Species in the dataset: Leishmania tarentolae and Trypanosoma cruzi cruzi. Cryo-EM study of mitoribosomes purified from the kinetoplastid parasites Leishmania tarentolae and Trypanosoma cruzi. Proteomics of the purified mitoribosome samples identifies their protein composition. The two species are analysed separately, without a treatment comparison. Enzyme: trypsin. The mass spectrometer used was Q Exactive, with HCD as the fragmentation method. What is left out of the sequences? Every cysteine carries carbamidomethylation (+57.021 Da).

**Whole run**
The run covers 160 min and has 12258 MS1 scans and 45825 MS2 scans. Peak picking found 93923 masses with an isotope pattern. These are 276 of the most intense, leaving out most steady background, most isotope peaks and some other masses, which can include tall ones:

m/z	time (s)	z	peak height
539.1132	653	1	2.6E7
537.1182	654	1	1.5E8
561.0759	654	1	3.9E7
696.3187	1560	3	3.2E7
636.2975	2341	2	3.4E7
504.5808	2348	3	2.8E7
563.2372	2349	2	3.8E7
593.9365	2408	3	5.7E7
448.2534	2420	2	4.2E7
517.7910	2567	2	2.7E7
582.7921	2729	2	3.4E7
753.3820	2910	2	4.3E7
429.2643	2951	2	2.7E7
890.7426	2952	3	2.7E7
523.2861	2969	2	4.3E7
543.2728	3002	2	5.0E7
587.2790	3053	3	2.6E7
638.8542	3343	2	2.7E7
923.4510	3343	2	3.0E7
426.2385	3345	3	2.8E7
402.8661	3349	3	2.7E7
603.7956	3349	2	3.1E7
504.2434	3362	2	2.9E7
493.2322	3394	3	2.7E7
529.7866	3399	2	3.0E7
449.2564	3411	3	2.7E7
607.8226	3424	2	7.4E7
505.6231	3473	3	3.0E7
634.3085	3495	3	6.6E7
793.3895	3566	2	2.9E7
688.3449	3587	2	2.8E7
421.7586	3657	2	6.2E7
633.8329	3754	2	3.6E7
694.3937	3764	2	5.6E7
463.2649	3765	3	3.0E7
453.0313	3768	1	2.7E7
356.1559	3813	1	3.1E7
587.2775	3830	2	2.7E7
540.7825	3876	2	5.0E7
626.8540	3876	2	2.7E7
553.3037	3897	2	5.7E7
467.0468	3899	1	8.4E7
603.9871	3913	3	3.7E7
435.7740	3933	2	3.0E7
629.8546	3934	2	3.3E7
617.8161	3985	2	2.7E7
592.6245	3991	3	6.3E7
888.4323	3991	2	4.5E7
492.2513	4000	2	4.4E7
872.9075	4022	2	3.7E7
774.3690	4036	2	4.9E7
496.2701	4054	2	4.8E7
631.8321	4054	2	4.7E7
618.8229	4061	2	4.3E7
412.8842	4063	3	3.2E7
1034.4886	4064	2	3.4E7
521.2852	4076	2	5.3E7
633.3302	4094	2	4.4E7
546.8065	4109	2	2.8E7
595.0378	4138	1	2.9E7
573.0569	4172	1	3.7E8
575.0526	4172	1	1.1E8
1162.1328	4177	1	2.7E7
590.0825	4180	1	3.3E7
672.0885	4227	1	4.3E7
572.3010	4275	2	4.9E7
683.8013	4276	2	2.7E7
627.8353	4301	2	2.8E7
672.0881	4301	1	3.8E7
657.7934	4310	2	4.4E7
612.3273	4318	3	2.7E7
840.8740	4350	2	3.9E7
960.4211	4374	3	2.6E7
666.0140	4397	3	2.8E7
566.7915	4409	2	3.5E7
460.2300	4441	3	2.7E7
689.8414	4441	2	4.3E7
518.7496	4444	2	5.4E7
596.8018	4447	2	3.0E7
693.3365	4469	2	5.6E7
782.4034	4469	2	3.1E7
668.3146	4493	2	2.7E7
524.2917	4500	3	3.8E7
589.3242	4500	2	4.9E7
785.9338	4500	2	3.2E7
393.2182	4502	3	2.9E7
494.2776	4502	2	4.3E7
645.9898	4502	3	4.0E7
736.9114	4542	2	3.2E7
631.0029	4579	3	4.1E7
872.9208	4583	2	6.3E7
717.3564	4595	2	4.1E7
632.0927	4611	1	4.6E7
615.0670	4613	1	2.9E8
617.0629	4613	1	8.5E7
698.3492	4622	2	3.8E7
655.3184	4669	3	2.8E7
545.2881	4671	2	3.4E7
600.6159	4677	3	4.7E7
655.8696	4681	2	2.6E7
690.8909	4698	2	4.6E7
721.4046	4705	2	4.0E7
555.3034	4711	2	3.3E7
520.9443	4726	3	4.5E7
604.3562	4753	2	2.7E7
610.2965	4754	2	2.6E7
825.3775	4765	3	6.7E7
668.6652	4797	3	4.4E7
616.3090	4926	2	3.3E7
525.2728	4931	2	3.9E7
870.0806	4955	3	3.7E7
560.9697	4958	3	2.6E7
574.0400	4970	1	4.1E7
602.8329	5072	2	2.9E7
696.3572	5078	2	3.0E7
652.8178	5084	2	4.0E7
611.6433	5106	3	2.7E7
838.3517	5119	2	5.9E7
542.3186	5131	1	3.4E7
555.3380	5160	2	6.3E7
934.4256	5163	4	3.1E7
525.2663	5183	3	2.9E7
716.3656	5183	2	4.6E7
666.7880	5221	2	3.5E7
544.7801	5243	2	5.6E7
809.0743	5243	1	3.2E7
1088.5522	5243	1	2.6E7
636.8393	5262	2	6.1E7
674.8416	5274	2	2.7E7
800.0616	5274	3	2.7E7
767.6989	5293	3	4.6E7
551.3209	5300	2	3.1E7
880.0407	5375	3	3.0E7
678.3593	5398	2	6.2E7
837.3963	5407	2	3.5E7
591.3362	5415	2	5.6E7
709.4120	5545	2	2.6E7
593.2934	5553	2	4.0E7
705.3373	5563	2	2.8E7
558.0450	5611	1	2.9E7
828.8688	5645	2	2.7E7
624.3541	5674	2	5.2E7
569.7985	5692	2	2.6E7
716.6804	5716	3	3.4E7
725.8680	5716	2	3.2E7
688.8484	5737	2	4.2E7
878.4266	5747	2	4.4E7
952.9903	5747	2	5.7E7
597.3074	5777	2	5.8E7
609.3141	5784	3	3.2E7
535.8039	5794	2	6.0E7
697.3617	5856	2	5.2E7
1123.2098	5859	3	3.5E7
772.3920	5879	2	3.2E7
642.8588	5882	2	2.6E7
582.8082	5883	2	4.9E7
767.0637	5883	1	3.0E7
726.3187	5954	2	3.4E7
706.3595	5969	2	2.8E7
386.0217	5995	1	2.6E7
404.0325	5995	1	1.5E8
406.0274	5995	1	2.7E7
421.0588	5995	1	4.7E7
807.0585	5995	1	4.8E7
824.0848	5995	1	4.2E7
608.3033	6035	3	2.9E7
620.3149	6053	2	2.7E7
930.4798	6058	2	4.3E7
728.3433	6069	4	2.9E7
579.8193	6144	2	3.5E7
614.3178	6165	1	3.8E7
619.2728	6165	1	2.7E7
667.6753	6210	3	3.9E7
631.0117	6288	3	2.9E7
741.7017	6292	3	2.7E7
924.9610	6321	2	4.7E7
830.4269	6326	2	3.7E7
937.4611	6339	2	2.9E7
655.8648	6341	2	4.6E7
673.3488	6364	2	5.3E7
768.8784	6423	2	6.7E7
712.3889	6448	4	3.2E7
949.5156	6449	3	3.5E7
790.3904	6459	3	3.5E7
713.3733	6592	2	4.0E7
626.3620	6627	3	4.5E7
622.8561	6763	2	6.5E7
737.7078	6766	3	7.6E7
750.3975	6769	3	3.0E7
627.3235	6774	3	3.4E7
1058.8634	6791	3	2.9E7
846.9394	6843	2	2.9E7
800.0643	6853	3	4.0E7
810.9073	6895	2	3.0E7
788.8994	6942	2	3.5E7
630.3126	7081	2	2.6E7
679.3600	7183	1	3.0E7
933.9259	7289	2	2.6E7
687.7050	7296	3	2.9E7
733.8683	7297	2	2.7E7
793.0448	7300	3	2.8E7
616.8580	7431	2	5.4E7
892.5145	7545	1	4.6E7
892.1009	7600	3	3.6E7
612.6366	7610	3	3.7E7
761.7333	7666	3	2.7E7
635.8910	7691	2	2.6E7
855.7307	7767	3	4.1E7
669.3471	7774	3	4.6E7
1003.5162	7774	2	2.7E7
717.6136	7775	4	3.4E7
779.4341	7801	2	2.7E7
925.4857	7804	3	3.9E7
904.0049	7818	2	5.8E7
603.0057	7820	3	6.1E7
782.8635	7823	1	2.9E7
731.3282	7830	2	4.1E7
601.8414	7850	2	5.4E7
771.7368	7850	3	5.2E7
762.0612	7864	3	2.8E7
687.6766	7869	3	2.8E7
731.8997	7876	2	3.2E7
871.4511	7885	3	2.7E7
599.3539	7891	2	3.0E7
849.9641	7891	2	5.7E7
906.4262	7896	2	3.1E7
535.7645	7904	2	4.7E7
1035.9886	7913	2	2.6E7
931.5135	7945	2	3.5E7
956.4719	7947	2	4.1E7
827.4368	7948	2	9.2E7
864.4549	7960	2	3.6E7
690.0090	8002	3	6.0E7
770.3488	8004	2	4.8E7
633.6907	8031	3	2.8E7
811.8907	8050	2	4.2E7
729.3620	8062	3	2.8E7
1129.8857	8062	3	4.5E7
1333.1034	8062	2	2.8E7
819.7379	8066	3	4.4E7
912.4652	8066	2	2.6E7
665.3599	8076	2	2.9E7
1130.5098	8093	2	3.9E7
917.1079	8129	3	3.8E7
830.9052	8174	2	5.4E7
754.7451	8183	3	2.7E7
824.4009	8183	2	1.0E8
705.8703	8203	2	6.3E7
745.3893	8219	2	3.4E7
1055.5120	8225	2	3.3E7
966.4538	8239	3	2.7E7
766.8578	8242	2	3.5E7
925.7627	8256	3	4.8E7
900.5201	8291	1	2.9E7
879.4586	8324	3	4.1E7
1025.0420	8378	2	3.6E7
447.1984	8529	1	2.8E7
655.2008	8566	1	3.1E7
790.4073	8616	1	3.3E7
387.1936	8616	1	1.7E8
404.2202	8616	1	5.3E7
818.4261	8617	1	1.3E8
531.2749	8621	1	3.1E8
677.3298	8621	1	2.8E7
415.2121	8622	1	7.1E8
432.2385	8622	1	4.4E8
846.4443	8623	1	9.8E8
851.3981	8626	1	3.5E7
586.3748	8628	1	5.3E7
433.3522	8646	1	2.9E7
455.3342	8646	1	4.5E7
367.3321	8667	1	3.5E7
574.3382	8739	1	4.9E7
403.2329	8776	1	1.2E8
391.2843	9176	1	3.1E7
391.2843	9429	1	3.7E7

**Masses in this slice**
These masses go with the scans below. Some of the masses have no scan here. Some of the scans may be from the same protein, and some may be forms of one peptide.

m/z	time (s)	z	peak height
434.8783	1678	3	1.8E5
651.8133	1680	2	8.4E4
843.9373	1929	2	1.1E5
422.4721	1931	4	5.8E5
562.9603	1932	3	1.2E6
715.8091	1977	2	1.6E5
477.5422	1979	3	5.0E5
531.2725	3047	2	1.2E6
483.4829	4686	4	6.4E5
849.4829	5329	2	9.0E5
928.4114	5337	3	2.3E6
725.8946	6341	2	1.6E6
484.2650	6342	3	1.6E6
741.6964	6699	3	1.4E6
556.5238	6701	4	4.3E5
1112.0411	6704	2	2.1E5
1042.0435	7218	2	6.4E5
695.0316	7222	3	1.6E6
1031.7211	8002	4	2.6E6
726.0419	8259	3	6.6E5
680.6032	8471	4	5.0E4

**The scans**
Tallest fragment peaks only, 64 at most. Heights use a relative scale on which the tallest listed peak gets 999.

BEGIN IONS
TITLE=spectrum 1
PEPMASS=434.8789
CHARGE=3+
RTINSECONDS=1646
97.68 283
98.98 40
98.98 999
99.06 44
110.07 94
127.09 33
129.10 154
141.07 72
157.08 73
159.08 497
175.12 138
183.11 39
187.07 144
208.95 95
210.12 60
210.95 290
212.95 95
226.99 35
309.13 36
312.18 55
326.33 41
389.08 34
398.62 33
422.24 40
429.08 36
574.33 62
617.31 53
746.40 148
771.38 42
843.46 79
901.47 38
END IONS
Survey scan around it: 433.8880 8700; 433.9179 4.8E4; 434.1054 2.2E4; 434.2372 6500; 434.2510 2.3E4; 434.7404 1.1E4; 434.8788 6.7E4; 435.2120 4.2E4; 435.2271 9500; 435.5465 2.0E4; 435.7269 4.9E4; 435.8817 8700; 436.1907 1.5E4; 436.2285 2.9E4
ID: DADGTPPSLHHR (fairly confident, 90%)
From: Uncharacterized protein (LtaPh_2205300, A0A640KGD8)
Explained peaks: 159.08 (a2) | 746.40 (y6) | 187.07 (b2) | 175.12 (y1) | 110.07 (H immonium) | 843.46 (y7) | 312.18 (y2) | 422.24 (y7^2)

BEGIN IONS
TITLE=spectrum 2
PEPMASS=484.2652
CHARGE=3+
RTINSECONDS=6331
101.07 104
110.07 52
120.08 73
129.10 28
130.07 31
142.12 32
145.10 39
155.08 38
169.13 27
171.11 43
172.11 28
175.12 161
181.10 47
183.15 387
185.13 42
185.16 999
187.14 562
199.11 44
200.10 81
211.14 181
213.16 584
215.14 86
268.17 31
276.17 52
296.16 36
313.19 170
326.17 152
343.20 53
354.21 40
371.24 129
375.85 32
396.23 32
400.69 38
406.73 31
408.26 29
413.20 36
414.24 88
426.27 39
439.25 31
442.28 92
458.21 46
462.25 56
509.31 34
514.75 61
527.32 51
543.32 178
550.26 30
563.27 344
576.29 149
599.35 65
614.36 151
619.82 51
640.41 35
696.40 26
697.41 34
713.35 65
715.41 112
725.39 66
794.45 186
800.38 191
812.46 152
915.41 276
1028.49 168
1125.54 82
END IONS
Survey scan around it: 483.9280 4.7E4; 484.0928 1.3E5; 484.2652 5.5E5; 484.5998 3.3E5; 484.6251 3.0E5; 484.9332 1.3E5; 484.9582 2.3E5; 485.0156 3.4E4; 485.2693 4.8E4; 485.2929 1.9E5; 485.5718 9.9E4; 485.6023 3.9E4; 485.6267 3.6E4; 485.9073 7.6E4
ID: LVLPLDSHNWTR (confident, 99%)
From: Uncharacterized protein (LtaPh_2205300, A0A640KGD8)
Explained peaks: 185.16 (a2) | 213.16 (b2) | 183.15 (internal-LP-28) | 563.27 (y9^2) | 915.41 (y7) | 800.38 (y6) | 211.14 (internal-LP) | 1028.49 (y8) | 175.12 (y1) | 326.17 (internal-PLD) | 576.29 (y4) | 1125.54 (y9) | 713.35 (y5) | 514.75 (y8^2) | 462.25 (y3) | 276.17 (y2) | 110.07 (H immonium) | 619.82 (y10^2) | 458.21 (y7^2) | 400.69 (y6^2) | 413.20 (internal-PLDS) | 375.85 (y9^3) | 439.25 (internal-LPLD) | 550.26 (internal-PLDSH)
Looks chimeric with: TIQALLPTATAPVR/3 at m/z 484.62, with 215.14 (b2) | 343.20 (b3) | 371.24 (y3) | 414.24 (b4) | 442.28 (y4) | 527.32 (b5) | 543.32 (y5) | 614.36 (y6) | 715.41 (y7) | 812.46 (y8)

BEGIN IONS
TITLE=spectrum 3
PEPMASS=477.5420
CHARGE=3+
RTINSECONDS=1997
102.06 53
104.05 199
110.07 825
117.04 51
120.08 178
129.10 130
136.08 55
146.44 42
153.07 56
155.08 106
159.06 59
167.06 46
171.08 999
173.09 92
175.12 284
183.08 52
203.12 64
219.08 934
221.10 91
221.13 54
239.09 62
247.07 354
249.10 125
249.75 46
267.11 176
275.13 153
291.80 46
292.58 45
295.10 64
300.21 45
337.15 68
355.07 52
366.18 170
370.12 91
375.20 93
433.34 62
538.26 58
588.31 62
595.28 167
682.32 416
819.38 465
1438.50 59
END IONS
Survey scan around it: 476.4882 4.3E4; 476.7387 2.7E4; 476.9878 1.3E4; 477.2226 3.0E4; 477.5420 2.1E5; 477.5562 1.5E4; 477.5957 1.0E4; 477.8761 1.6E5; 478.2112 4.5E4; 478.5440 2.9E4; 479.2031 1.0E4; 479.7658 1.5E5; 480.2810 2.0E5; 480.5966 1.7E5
ID: DMVEHHSGYAER (confident, 99%)
From: Uncharacterized protein (LtaPh_2205300, A0A640KGD8)
Explained peaks: 219.08 (a2) | 110.07 (H immonium) | 819.38 (y7) | 682.32 (y6) | 247.07 (b2) | 175.12 (y1) | 104.05 (M immonium) | 267.11 (internal-EH) | 366.18 (internal-VEH) | 595.28 (y5) | 275.13 (internal-HH) | 249.10 (internal-EH-18) | 375.20 (y3) | 538.26 (y4) | 136.08 (Y immonium) | 102.06 (E immonium)

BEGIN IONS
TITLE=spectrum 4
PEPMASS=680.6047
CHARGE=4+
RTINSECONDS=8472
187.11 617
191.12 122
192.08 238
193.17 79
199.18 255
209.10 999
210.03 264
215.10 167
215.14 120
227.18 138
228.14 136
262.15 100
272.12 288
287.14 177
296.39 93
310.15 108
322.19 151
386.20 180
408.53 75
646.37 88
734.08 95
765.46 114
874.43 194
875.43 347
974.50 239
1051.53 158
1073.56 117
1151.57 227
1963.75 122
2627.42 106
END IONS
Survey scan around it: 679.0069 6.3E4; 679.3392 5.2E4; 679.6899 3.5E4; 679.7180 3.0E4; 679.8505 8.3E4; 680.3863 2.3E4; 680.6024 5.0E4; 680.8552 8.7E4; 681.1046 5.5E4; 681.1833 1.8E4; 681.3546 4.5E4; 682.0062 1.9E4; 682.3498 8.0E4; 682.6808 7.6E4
ID: unidentified

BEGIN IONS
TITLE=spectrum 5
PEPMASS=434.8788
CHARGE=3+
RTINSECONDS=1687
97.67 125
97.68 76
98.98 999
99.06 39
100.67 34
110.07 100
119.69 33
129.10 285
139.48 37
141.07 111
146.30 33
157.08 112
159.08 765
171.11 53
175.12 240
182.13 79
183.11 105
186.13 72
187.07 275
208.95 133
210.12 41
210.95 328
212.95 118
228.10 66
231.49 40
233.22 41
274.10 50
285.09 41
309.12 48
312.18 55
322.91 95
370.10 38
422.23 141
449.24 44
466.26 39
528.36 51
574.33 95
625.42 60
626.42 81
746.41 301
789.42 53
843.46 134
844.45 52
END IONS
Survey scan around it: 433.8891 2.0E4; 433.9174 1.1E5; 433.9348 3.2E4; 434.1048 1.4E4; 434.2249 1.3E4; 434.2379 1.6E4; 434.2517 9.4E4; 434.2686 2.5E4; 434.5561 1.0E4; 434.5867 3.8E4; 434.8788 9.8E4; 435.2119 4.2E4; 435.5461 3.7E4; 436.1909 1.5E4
The same precursor as scan 1. Recurring here: that scan's b2, y1, y2, y6, y7 and y7^2.
ID: DADGTPPSLHHR (confident, 99%)
From: Uncharacterized protein (LtaPh_2205300, A0A640KGD8)
Explained peaks: 159.08 (a2) | 746.41 (y6) | 187.07 (b2) | 175.12 (y1) | 422.23 (y7^2) | 843.46 (y7) | 110.07 (H immonium) | 312.18 (y2) | 274.10 (a3) | 449.24 (y3)

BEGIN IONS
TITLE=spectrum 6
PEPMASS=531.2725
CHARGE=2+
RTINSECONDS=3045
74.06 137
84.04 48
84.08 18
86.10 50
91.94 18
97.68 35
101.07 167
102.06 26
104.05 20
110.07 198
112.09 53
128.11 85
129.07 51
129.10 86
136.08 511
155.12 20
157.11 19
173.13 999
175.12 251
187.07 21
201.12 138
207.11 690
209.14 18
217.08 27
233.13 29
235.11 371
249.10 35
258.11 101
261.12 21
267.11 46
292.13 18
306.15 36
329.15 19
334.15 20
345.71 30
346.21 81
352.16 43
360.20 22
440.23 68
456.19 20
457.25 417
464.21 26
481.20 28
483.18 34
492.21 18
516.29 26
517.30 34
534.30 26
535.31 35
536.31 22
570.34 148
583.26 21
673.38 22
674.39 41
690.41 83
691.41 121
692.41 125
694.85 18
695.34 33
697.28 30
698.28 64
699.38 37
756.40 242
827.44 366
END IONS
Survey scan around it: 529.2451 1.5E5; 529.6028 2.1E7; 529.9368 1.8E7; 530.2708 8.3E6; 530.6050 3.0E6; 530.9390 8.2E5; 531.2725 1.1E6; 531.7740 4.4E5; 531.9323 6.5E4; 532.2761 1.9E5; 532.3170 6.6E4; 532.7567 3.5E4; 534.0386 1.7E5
ID: AYAGEIPANR (confident, 99%)
From: Uncharacterized protein (LtaPh_2205300, A0A640KGD8)
Explained peaks: 207.11 (a2) | 136.08 (Y immonium) | 457.25 (y4) | 235.11 (b2) | 827.44 (y8) | 175.12 (y1) | 756.40 (y7) | 101.07 (internal-AG-28) | 570.34 (y5) | 258.11 (internal-AGE) | 440.23 (y4-17) | 112.09 (R-17 immonium) | 129.07 (internal-AG) | 86.10 (L/I immonium) | 84.04 (E-18 immonium) | 699.38 (y6) | 306.15 (b3) | 102.06 (E immonium) | 360.20 (y3) | 187.07 (internal-GE) | 157.11 (y1-18) | 292.13 (internal-YAG) | 492.21 (b5)

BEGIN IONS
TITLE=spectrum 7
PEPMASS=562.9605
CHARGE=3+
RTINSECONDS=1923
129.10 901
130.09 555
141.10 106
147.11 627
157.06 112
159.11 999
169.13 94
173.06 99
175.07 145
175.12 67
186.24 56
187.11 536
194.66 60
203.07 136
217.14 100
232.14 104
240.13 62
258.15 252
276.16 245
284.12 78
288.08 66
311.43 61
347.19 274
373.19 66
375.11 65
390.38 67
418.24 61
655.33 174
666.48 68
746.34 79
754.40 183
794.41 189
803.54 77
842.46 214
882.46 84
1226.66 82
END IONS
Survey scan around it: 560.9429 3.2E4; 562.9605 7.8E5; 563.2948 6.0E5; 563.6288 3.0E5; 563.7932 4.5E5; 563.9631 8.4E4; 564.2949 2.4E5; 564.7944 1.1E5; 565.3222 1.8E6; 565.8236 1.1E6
ID: VSDGDSKRPPSTLAEK (fairly confident, 90%)
From: Uncharacterized protein (LtaPh_2205300, A0A640KGD8)
Explained peaks: 159.11 (a2) | 129.10 (y1-18) | 147.11 (y1) | 130.09 (y1-17) | 187.11 (b2) | 347.19 (y3) | 258.15 (y2-18) | 276.16 (y2) | 842.46 (y8) | 794.41 (y15^2) | 175.07 (internal-SD-28) | 203.07 (internal-SD) | 173.06 (internal-DG) | 284.12 (b3-18) | 288.08 (internal-DGD) | 375.11 (internal-SDGD)

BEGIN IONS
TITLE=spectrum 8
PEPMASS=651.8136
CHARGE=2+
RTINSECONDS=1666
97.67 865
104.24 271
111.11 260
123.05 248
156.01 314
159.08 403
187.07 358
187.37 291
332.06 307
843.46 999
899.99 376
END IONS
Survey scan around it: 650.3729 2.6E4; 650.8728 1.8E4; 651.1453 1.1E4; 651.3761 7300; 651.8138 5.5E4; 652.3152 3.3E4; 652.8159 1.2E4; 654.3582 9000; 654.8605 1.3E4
ID: DADGTPPSLHHR (tentative, 60%)
From: Uncharacterized protein (LtaPh_2205300, A0A640KGD8), if the peptide is right
Explained peaks: 843.46 (y7) | 159.08 (a2) | 187.07 (b2)

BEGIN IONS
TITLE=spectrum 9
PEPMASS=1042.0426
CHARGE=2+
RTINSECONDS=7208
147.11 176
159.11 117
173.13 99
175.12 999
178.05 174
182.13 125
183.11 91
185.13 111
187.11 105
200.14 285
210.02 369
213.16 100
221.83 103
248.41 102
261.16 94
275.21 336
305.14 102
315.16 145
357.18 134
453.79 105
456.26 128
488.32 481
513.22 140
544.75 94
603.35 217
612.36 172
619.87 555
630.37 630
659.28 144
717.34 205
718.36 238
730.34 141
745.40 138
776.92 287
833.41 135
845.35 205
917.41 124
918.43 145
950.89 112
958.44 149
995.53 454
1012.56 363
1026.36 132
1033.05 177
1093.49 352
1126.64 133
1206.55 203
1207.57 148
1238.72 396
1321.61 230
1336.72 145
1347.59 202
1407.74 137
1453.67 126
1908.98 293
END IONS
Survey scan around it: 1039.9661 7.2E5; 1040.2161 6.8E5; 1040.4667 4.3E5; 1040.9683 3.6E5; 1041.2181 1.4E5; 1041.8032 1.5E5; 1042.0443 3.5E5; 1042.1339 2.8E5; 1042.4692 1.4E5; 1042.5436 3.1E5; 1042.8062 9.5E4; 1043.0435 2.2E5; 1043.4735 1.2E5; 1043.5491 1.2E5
ID: SVQSEGAADILPAVDALRDR (confident, 99%)
From: Uncharacterized protein (LtaPh_2205300, A0A640KGD8)
Explained peaks: 175.12 (y1) | 630.37 (y5) | 619.87 (y11^2) | 995.53 (y9-17) | 1238.72 (y11) | 1012.56 (y9) | 1908.98 (b19) | 776.92 (y15^2) | 1033.05 (p-18^2) | 612.36 (y5-18) | 1336.72 (y12-17) | 315.16 (b3) | 730.34 (b8) | 745.40 (y6) | 357.18 (internal-AVDA) | 456.26 (internal-DALR) | 159.11 (a2) | 185.13 (internal-AL) | 187.11 (b2)

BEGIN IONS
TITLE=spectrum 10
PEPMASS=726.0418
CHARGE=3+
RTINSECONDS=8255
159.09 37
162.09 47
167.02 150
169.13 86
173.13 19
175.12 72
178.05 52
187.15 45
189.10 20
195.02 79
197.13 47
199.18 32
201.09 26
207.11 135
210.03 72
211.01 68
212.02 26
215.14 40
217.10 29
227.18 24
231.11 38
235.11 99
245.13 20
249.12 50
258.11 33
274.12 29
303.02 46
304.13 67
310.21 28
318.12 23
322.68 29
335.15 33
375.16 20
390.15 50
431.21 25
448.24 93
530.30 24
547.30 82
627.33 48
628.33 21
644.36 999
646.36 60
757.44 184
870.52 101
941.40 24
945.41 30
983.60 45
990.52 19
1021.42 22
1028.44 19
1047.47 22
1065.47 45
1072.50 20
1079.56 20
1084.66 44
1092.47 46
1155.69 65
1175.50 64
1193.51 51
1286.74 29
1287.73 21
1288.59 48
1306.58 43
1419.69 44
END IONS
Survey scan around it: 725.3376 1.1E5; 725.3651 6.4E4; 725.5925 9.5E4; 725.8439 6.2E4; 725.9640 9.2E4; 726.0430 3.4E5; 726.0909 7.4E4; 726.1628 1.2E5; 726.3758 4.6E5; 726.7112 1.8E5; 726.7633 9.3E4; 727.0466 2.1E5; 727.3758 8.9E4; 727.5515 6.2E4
ID: FSSATMQHMATLLLPVLCR (confident, 99%)
From: Uncharacterized protein (LtaPh_2205300, A0A640KGD8)
Explained peaks: 644.36 (y5) | 757.44 (y6) | 207.11 (a2) | 870.52 (y7) | 235.11 (b2) | 448.24 (y3) | 169.13 (internal-PV-28) | 547.30 (y4) | 175.12 (y1) | 304.13 (b3-18) | 1155.69 (y10) | 1175.50 (b11-18) | 1193.51 (b11) | 627.33 (y5-17) | 1288.59 (b12-18) | 197.13 (internal-PV) | 1092.47 (b10) | 983.60 (y8) | 187.15 (internal-TL-28) | 1084.66 (y9) | 1419.69 (b13) | 1306.58 (b12) | 215.14 (internal-TL) | 335.15 (y2) | 199.18 (internal-LL-28) | 217.10 (b2-18) | 274.12 (internal-LC) | 1286.74 (y11) | 322.68 (y5^2) | 310.21 (internal-LPV) | 431.21 (y3-17) | 227.18 (internal-LL) | 318.12 (y2-17) | 1021.42 (b9) | 375.16 (b4-18)

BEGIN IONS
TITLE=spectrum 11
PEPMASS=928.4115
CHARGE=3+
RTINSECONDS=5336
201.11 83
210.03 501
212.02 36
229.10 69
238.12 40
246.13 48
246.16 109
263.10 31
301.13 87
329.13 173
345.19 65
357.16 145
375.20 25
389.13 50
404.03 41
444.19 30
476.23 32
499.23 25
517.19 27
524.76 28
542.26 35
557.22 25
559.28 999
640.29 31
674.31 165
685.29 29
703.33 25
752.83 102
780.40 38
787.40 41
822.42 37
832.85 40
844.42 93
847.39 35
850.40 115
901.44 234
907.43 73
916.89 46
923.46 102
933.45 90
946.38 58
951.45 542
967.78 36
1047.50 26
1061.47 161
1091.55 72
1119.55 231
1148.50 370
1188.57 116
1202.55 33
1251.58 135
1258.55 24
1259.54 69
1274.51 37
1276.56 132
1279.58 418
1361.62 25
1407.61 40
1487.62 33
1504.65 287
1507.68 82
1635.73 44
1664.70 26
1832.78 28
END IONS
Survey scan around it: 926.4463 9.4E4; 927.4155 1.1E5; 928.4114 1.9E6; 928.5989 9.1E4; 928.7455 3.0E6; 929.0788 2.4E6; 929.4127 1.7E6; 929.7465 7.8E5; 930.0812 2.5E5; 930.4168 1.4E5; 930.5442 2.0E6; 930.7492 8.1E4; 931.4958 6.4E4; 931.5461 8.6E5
ID: STRPSSSFTPACPMQSCGGLDPSEAR (confident, 99%)
From: Uncharacterized protein (LtaPh_2205300, A0A640KGD8)
Explained peaks: 559.28 (y5) | 951.45 (b9) | 1279.58 (b12) | 1148.50 (y11) | 1504.65 (y14) | 901.44 (y9) | 1119.55 (b11) | 329.13 (internal-PAC) | 674.31 (y6) | 1061.47 (y10) | 357.16 (internal-PMQ) | 1251.58 (a12) | 1276.56 (y12) | 850.40 (b8) | 246.16 (y2) | 752.83 (y14^2) | 923.46 (a9) | 844.42 (y8) | 933.45 (b9-18) | 201.11 (internal-PM-28) | 1507.68 (b14) | 1091.55 (a11) | 1259.54 (y12-17) | 229.10 (internal-PM) | 345.19 (b3) | 389.13 (internal-CPM) | 916.89 (y17^2) | 1635.73 (b15) | 787.40 (y7) | 832.85 (y15^2) | 1407.61 (y13) | 822.42 (a8) | 542.26 (y5-17) | 1487.62 (y14-17) | 476.23 (b9^2) | 640.29 (b12^2) | 444.19 (internal-PMQS) | 1832.78 (y17) | 524.76 (b10^2) | 517.19 (internal-CPMQ) | 1664.70 (y15) | 557.22 (internal-PACPM) | 703.33 (b7) | 375.20 (y3) | 1258.55 (y12-18)

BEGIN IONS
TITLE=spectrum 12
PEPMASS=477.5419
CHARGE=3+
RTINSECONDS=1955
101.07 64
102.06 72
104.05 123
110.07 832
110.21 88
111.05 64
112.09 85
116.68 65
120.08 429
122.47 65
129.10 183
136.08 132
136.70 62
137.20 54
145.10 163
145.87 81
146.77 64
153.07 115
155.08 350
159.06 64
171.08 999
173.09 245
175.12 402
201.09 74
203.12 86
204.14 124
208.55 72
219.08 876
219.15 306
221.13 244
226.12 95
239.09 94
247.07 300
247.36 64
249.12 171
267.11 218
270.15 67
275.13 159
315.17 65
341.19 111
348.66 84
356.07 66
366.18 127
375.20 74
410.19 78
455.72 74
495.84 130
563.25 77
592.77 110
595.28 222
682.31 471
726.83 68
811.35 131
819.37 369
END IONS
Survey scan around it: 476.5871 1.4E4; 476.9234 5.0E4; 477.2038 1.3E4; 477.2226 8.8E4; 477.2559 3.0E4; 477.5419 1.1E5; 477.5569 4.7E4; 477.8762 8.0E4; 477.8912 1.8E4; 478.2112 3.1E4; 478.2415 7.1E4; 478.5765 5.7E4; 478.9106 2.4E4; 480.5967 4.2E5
Same precursor as scan 3. The peaks in common include that scan's b2, y1, y3, y5, y6 and y7.
ID: DMVEHHSGYAER (confident, 99%)
From: Uncharacterized protein (LtaPh_2205300, A0A640KGD8)
Explained peaks: 219.08 (a2) | 110.07 (H immonium) | 682.31 (y6) | 175.12 (y1) | 819.37 (y7) | 247.07 (b2) | 595.28 (y5) | 136.08 (Y immonium) | 366.18 (internal-VEH) | 104.05 (M immonium) | 592.77 (y10^2) | 112.09 (R-17 immonium) | 410.19 (y7^2) | 375.20 (y3) | 102.06 (E immonium)

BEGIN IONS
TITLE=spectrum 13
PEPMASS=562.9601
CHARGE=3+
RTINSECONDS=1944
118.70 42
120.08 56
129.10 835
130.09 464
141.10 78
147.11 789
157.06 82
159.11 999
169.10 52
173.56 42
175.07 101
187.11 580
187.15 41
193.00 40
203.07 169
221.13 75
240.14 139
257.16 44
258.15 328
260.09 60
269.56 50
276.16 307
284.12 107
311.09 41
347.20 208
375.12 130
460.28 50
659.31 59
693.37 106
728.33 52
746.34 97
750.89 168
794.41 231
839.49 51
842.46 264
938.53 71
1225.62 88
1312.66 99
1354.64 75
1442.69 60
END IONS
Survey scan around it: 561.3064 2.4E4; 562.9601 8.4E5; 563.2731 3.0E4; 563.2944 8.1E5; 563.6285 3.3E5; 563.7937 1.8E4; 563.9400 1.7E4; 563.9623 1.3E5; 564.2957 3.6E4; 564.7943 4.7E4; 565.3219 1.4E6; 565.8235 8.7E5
The same precursor as scan 7 and at about the same time. Recurring here: that scan's b2, y1, y2, y3, y8 and y15^2.
ID: VSDGDSKRPPSTLAEK (confident, 99%)
From: Uncharacterized protein (LtaPh_2205300, A0A640KGD8)
Explained peaks: 159.11 (a2) | 129.10 (y1-18) | 147.11 (y1) | 187.11 (b2) | 130.09 (y1-17) | 258.15 (y2-18) | 276.16 (y2) | 842.46 (y8) | 794.41 (y15^2) | 347.20 (y3) | 203.07 (internal-SD) | 750.89 (y14^2) | 375.12 (internal-SDGD) | 284.12 (b3-18) | 693.37 (y13^2) | 175.07 (internal-SD-28) | 260.09 (internal-SDG) | 169.10 (b2-18) | 460.28 (y4)

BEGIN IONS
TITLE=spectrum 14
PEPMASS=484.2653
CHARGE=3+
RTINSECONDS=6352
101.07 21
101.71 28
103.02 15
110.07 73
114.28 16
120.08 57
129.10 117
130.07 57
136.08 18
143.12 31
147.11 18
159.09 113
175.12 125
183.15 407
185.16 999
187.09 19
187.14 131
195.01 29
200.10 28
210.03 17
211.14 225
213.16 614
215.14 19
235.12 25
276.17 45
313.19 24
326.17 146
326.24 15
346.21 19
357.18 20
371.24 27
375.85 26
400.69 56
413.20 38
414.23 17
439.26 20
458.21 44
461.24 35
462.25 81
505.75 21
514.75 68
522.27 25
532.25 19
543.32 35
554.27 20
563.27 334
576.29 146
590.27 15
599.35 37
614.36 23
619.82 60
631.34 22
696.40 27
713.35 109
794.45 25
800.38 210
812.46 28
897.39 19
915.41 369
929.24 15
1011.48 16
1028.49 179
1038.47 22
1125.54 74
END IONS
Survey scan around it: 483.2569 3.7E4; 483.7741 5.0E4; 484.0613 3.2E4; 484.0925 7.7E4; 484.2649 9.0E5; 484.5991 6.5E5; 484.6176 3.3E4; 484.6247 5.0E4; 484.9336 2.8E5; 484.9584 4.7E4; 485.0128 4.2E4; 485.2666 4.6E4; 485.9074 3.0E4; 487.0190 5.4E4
The same precursor as scan 2 and at about the same time. The peaks in common include that scan's y7, y7^2, y8, y8^2, y9, y9^2, y9^3 and y10^2.
ID: LVLPLDSHNWTR (confident, 99%)
From: Uncharacterized protein (LtaPh_2205300, A0A640KGD8)
Explained peaks: 185.16 (a2) | 213.16 (b2) | 183.15 (internal-LP-28) | 915.41 (y7) | 563.27 (y9^2) | 211.14 (internal-LP) | 800.38 (y6) | 1028.49 (y8) | 326.17 (internal-PLD) | 576.29 (y4) | 175.12 (y1) | 159.09 (W immonium) | 713.35 (y5) | 462.25 (y3) | 1125.54 (y9) | 110.07 (H immonium) | 514.75 (y8^2) | 619.82 (y10^2) | 400.69 (y6^2) | 276.17 (y2) | 458.21 (y7^2) | 413.20 (internal-PLDS) | 375.85 (y9^3) | 505.75 (y8-18^2) | 357.18 (y5^2) | 554.27 (y9-18^2) | 439.26 (internal-LPLD) | 897.39 (y7-18) | 326.24 (b3)
Looks chimeric with: TIQALLPTATAPVR/3 at m/z 484.62, with 215.14 (b2) | 371.24 (y3) | 414.23 (b4) | 543.32 (y5) | 614.36 (y6) | 812.46 (y8)

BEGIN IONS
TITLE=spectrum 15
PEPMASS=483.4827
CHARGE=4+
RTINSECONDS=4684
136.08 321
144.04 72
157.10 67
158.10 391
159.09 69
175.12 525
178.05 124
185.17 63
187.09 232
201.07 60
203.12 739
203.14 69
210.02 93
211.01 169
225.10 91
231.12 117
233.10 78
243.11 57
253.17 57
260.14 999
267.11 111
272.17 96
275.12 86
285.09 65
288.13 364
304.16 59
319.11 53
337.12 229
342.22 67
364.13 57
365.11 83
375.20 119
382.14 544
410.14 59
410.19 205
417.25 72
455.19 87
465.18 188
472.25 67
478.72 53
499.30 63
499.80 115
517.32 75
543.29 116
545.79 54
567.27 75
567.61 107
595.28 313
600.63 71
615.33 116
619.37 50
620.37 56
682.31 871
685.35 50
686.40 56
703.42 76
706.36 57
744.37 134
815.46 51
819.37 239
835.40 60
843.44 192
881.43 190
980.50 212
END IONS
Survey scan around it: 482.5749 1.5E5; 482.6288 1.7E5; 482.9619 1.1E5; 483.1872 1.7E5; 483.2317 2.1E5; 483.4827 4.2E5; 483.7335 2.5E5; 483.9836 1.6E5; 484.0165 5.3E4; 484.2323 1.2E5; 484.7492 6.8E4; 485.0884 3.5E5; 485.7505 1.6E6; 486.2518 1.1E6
ID: MVLRDMVEHHSGYAER isolated at M+1 (confident, 99%)
From: Uncharacterized protein (LtaPh_2205300, A0A640KGD8)
Explained peaks: 682.31 (y6) | 203.12 (a2) | 175.12 (y1) | 136.08 (Y immonium) | 595.28 (y5) | 819.37 (y7) | 410.19 (y7^2) | 375.20 (y3) | 231.12 (b2) | 615.33 (b5) | 567.61 (y14^3+i) | 567.27 (y14^3) | 304.16 (y2) | 478.72 (y8^2)

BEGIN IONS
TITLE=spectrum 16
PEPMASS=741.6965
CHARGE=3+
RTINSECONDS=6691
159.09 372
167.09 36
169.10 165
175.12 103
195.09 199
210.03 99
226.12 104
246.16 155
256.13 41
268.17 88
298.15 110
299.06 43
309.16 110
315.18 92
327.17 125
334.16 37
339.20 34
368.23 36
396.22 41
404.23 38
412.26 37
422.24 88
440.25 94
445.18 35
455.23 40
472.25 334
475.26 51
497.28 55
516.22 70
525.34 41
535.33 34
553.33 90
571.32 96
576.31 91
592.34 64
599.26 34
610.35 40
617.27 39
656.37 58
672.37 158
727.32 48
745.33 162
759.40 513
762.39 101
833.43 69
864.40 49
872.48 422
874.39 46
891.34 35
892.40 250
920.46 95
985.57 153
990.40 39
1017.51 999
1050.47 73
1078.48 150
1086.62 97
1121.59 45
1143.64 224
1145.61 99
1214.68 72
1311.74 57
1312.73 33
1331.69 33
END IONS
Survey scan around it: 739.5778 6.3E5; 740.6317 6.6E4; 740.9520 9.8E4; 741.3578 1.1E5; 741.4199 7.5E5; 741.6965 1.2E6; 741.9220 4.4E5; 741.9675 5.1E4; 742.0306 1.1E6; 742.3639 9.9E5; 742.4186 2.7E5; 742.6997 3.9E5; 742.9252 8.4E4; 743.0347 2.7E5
ID: HGSYATQFWKPSAWTAAASR (confident, 99%)
From: Uncharacterized protein (LtaPh_2205300, A0A640KGD8)
Explained peaks: 1017.51 (y10) | 159.09 (W immonium) | 892.40 (b8) | 195.09 (b2) | 745.33 (b7) | 1078.48 (b9) | 175.12 (y1) | 762.39 (y7) | 1145.61 (y11) | 920.46 (y9) | 315.18 (y3-18) | 576.31 (y6) | 1050.47 (a9) | 516.22 (b5) | 833.43 (y8) | 475.26 (y5) | 864.40 (a8) | 727.32 (b7-18) | 874.39 (b8-18) | 256.13 (internal-PSA) | 617.27 (b6) | 404.23 (y4) | 334.16 (internal-FW) | 167.09 (a2) | 445.18 (b4) | 599.26 (b6-18) | 1331.69 (y12)
Looks chimeric with: GLPAGTLLSTVPEAR/2 at m/z 741.42, with 246.16 (y2) | 268.17 (b3) | 339.20 (b4) | 396.22 (b5) | 472.25 (y4) | 497.28 (b6) | 571.32 (y5) | 610.35 (b7) | 672.37 (y6) | 759.40 (y7) | 872.48 (y8) | 985.57 (y9) | 1086.62 (y10) | 1143.64 (y11) | 1214.68 (y12)

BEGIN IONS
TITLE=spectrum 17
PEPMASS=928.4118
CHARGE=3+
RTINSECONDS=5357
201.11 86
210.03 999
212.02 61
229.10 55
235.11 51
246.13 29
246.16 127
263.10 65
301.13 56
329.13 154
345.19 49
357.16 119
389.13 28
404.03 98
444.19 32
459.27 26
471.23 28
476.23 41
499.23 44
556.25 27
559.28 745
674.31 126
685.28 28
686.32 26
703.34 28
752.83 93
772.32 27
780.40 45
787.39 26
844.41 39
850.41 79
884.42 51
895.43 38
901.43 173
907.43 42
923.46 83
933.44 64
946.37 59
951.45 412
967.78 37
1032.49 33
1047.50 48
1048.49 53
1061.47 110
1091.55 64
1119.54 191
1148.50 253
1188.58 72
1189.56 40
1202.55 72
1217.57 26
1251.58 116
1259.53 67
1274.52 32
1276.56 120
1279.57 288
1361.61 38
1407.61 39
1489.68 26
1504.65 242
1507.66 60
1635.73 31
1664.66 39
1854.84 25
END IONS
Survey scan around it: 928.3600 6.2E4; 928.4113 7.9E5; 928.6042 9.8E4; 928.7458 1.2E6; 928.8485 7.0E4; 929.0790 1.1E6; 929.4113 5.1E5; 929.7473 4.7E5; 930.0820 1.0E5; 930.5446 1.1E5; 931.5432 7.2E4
Same precursor as scan 11 and at about the same time. The peaks in common include that scan's y9, y10, y11, y12, y13, y14, y14^2 and y15.
ID: STRPSSSFTPACPMQSCGGLDPSEAR (confident, 99%)
From: Uncharacterized protein (LtaPh_2205300, A0A640KGD8)
Explained peaks: 559.28 (y5) | 951.45 (b9) | 1279.57 (b12) | 1148.50 (y11) | 1504.65 (y14) | 1119.54 (b11) | 901.43 (y9) | 329.13 (internal-PAC) | 246.16 (y2) | 674.31 (y6) | 1276.56 (y12) | 357.16 (internal-PMQ) | 1251.58 (a12) | 1061.47 (y10) | 752.83 (y14^2) | 201.11 (internal-PM-28) | 923.46 (a9) | 850.41 (b8) | 1259.53 (y12-17) | 933.44 (b9-18) | 1091.55 (a11) | 1507.66 (b14) | 229.10 (internal-PM) | 1048.49 (b10) | 235.11 (internal-SF) | 884.42 (y9-17) | 345.19 (b3) | 476.23 (b9^2) | 844.41 (y8) | 1407.61 (y13) | 1664.66 (y15) | 444.19 (internal-PMQS) | 1635.73 (b15) | 703.34 (b7) | 685.28 (internal-PACPMQ) | 389.13 (internal-CPM) | 686.32 (b7-17) | 787.39 (y7)

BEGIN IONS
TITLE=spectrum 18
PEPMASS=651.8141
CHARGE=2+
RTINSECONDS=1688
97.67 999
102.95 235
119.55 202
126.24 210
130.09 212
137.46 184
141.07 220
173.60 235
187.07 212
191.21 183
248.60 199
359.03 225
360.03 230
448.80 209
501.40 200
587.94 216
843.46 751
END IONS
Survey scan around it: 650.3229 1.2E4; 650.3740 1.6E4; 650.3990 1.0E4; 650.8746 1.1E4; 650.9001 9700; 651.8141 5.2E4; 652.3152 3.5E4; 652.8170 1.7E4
ID: DADGTPPSLHHR (tentative, 60%)
From: Uncharacterized protein (LtaPh_2205300, A0A640KGD8), if the peptide is right
Explained peaks: 843.46 (y7) | 187.07 (b2)

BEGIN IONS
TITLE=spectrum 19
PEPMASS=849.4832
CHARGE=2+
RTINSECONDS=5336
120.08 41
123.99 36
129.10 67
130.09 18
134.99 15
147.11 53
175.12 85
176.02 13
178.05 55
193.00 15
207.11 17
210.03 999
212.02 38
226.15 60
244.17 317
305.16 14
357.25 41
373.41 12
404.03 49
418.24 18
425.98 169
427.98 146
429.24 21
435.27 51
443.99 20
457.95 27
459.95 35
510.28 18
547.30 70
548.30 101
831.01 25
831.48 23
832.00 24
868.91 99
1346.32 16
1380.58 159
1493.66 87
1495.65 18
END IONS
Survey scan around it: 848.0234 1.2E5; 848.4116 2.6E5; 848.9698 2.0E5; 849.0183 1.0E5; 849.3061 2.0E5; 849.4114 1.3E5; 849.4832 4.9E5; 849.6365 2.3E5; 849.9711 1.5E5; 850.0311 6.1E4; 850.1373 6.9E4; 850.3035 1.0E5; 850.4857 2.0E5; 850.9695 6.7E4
ID: no reliable match

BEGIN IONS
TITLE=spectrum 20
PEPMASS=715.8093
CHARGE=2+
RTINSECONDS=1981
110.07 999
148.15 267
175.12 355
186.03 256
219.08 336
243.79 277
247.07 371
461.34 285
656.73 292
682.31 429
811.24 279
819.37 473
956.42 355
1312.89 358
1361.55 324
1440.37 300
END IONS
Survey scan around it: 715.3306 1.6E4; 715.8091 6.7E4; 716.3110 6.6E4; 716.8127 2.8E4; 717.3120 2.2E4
The same neutral mass as scan 3, in a different charge state and at about the same time. The peaks in common include scan 3's b2, y1, y6 and y7.
ID: DMVEHHSGYAER (fairly confident, 90%)
From: Uncharacterized protein (LtaPh_2205300, A0A640KGD8)
Explained peaks: 110.07 (H immonium) | 819.37 (y7) | 682.31 (y6) | 247.07 (b2) | 956.42 (y8) | 175.12 (y1) | 219.08 (a2)

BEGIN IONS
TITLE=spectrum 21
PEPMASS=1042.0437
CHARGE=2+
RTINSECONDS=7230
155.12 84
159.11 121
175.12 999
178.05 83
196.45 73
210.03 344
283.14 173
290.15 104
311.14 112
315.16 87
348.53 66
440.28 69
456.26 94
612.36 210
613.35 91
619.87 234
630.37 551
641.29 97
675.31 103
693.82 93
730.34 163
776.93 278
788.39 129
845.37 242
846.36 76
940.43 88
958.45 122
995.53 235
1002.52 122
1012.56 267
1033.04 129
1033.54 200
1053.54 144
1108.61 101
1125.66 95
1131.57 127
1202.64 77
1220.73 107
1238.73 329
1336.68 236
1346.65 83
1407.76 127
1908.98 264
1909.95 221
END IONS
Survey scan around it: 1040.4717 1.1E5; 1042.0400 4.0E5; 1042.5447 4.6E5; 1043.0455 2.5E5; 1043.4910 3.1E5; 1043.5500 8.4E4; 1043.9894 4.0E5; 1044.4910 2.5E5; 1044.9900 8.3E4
Same precursor as scan 9 and at about the same time. The peaks in common include that scan's b8, b19, y1, y5, y9, y11, y11^2 and y15^2.
ID: SVQSEGAADILPAVDALRDR (fairly confident, 90%)
From: Uncharacterized protein (LtaPh_2205300, A0A640KGD8)
Explained peaks: 175.12 (y1) | 630.37 (y5) | 1238.73 (y11) | 776.93 (y15^2) | 1012.56 (y9) | 1908.98 (b19) | 845.37 (b9) | 995.53 (y9-17) | 619.87 (y11^2) | 612.36 (y5-18) | 1033.54 (p-17^2) | 730.34 (b8) | 1053.54 (b11-18) | 1033.04 (p-18^2) | 1407.76 (y13-17) | 958.45 (b10) | 159.11 (a2) | 1220.73 (y11-18) | 290.15 (y2) | 1108.61 (y10-17) | 641.29 (b7-18) | 1125.66 (y10) | 456.26 (internal-DALR) | 613.35 (y5-17) | 940.43 (b10-18) | 315.16 (b3)

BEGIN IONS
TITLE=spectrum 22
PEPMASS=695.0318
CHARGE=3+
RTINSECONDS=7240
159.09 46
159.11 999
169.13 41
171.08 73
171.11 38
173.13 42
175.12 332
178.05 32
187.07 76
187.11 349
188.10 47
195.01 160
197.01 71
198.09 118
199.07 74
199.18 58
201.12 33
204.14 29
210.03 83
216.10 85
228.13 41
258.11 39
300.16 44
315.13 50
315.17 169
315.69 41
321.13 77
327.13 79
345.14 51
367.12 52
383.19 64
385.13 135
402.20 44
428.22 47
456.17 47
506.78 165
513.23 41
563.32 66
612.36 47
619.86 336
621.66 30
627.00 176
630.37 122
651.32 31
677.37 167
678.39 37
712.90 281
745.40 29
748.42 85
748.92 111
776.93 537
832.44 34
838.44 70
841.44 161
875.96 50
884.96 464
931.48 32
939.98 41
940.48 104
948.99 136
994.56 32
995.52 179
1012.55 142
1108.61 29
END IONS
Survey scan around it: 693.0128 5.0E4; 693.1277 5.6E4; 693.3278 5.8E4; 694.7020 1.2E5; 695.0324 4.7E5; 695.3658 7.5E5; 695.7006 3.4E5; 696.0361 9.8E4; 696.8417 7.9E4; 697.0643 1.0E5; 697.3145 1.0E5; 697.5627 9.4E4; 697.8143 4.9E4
Same neutral mass as scan 21, at another charge and at about the same time. Shared peaks include that scan's b3, y1, y5, y9, y11^2 and y15^2.
ID: SVQSEGAADILPAVDALRDR (confident, 99%)
From: Uncharacterized protein (LtaPh_2205300, A0A640KGD8)
Explained peaks: 159.11 (a2) | 776.93 (y15^2) | 884.96 (y17^2) | 187.11 (b2) | 619.86 (y11^2) | 175.12 (y1) | 712.90 (y13^2) | 995.52 (y9-17) | 315.17 (b3) | 677.37 (y12^2) | 506.78 (y9^2) | 841.44 (y16^2) | 1012.55 (y9) | 948.99 (y18^2) | 630.37 (y5) | 198.09 (internal-QS-18) | 748.92 (y14^2+i) | 940.48 (y18-17^2) | 748.42 (y14^2) | 216.10 (internal-QS) | 327.13 (internal-QSE-18) | 187.07 (internal-EG) | 563.32 (y10^2) | 383.19 (internal-PAVD) | 345.14 (internal-QSE) | 875.96 (y17-18^2) | 315.13 (internal-GAAD) | 612.36 (y5-18) | 188.10 (internal-QS-28) | 300.16 (internal-ADI) | 402.20 (b4) | 315.69 (y5^2) | 228.13 (internal-VQ) | 513.23 (b5-18) | 258.11 (internal-EGA) | 171.11 (internal-AV) | 832.44 (y16-18^2) | 1108.61 (y10-17) | 745.40 (y6)

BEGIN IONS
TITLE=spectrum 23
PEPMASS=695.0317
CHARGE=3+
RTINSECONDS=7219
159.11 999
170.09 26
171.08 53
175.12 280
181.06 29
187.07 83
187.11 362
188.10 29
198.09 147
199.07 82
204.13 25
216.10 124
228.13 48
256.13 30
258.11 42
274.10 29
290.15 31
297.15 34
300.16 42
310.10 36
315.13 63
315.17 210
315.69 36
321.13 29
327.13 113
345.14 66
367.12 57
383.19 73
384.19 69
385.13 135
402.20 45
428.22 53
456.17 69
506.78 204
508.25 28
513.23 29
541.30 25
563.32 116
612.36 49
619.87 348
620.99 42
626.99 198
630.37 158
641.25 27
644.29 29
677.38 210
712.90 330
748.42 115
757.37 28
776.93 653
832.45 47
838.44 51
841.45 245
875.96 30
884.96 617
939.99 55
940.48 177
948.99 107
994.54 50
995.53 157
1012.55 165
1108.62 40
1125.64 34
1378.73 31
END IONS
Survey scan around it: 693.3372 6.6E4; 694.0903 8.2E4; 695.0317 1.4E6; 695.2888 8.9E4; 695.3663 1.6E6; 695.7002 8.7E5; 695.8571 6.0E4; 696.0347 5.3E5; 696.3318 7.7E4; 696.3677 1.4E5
The same precursor as scan 22 and at about the same time. Recurring here: that scan's y11^2, y12^2, y13^2, y14^2, y15^2, y16^2, y17^2 and y18^2.
ID: SVQSEGAADILPAVDALRDR (confident, 99%)
From: Uncharacterized protein (LtaPh_2205300, A0A640KGD8)
Explained peaks: 159.11 (a2) | 776.93 (y15^2) | 884.96 (y17^2) | 187.11 (b2) | 619.87 (y11^2) | 712.90 (y13^2) | 175.12 (y1) | 841.45 (y16^2) | 677.38 (y12^2) | 315.17 (b3) | 506.78 (y9^2) | 940.48 (y18-17^2) | 1012.55 (y9) | 630.37 (y5) | 995.53 (y9-17) | 198.09 (internal-QS-18) | 216.10 (internal-QS) | 563.32 (y10^2) | 748.42 (y14^2) | 327.13 (internal-QSE-18) | 948.99 (y18^2) | 187.07 (internal-EG) | 383.19 (internal-PAVD) | 384.19 (b4-18) | 345.14 (internal-QSE) | 315.13 (internal-GAAD) | 939.99 (y18-18^2) | 994.54 (y9-18) | 612.36 (y5-18) | 228.13 (internal-VQ) | 832.45 (y16-18^2) | 402.20 (b4) | 300.16 (internal-ADI) | 258.11 (internal-EGA) | 1108.62 (y10-17) | 315.69 (y5^2) | 297.15 (b3-18) | 1125.64 (y10) | 290.15 (y2) | 875.96 (y17-18^2) | 274.10 (internal-SEG) | 513.23 (b5-18) | 188.10 (internal-QS-28)

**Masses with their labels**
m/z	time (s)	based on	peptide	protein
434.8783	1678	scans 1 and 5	DADGTPPSLHHR	Uncharacterized protein (A0A640KGD8)
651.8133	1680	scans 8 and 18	DADGTPPSLHHR (uncertain)	Uncharacterized protein (A0A640KGD8), if the peptide is right
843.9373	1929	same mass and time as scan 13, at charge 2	VSDGDSKRPPSTLAEK	Uncharacterized protein (A0A640KGD8)
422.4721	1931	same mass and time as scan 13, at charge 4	VSDGDSKRPPSTLAEK	Uncharacterized protein (A0A640KGD8)
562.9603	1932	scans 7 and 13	VSDGDSKRPPSTLAEK	Uncharacterized protein (A0A640KGD8)
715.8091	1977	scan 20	DMVEHHSGYAER	Uncharacterized protein (A0A640KGD8)
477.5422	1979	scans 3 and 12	DMVEHHSGYAER	Uncharacterized protein (A0A640KGD8)
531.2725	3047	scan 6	AYAGEIPANR	Uncharacterized protein (A0A640KGD8)
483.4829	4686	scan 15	MVLRDMVEHHSGYAER isolated at M+1	Uncharacterized protein (A0A640KGD8)
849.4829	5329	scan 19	unassigned	-
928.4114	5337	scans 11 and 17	STRPSSSFTPACPMQSCGGLDPSEAR	Uncharacterized protein (A0A640KGD8)
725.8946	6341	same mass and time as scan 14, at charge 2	LVLPLDSHNWTR	Uncharacterized protein (A0A640KGD8)
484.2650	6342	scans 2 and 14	LVLPLDSHNWTR	Uncharacterized protein (A0A640KGD8)
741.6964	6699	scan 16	HGSYATQFWKPSAWTAAASR	Uncharacterized protein (A0A640KGD8)
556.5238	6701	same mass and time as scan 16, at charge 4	HGSYATQFWKPSAWTAAASR	Uncharacterized protein (A0A640KGD8)
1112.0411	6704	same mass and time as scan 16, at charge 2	HGSYATQFWKPSAWTAAASR	Uncharacterized protein (A0A640KGD8)
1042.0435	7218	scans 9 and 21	SVQSEGAADILPAVDALRDR	Uncharacterized protein (A0A640KGD8)
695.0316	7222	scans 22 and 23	SVQSEGAADILPAVDALRDR	Uncharacterized protein (A0A640KGD8)
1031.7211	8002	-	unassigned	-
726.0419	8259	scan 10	FSSATMQHMATLLLPVLCR	Uncharacterized protein (A0A640KGD8)
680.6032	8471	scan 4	unassigned	-

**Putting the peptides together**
- Scans 1, 2, 3, 5, 6, 7, 9, 10, 11, 12, 13, 14, 15, 16, 17, 20, 21, 22 and 23: 10 peptides of Uncharacterized protein (LtaPh_2205300, A0A640KGD8). These scans cover residues 10-29, 49-60, 81-168, 200-218 and 241-252 of its 892 residues. Scans 8 and 18 may belong here too.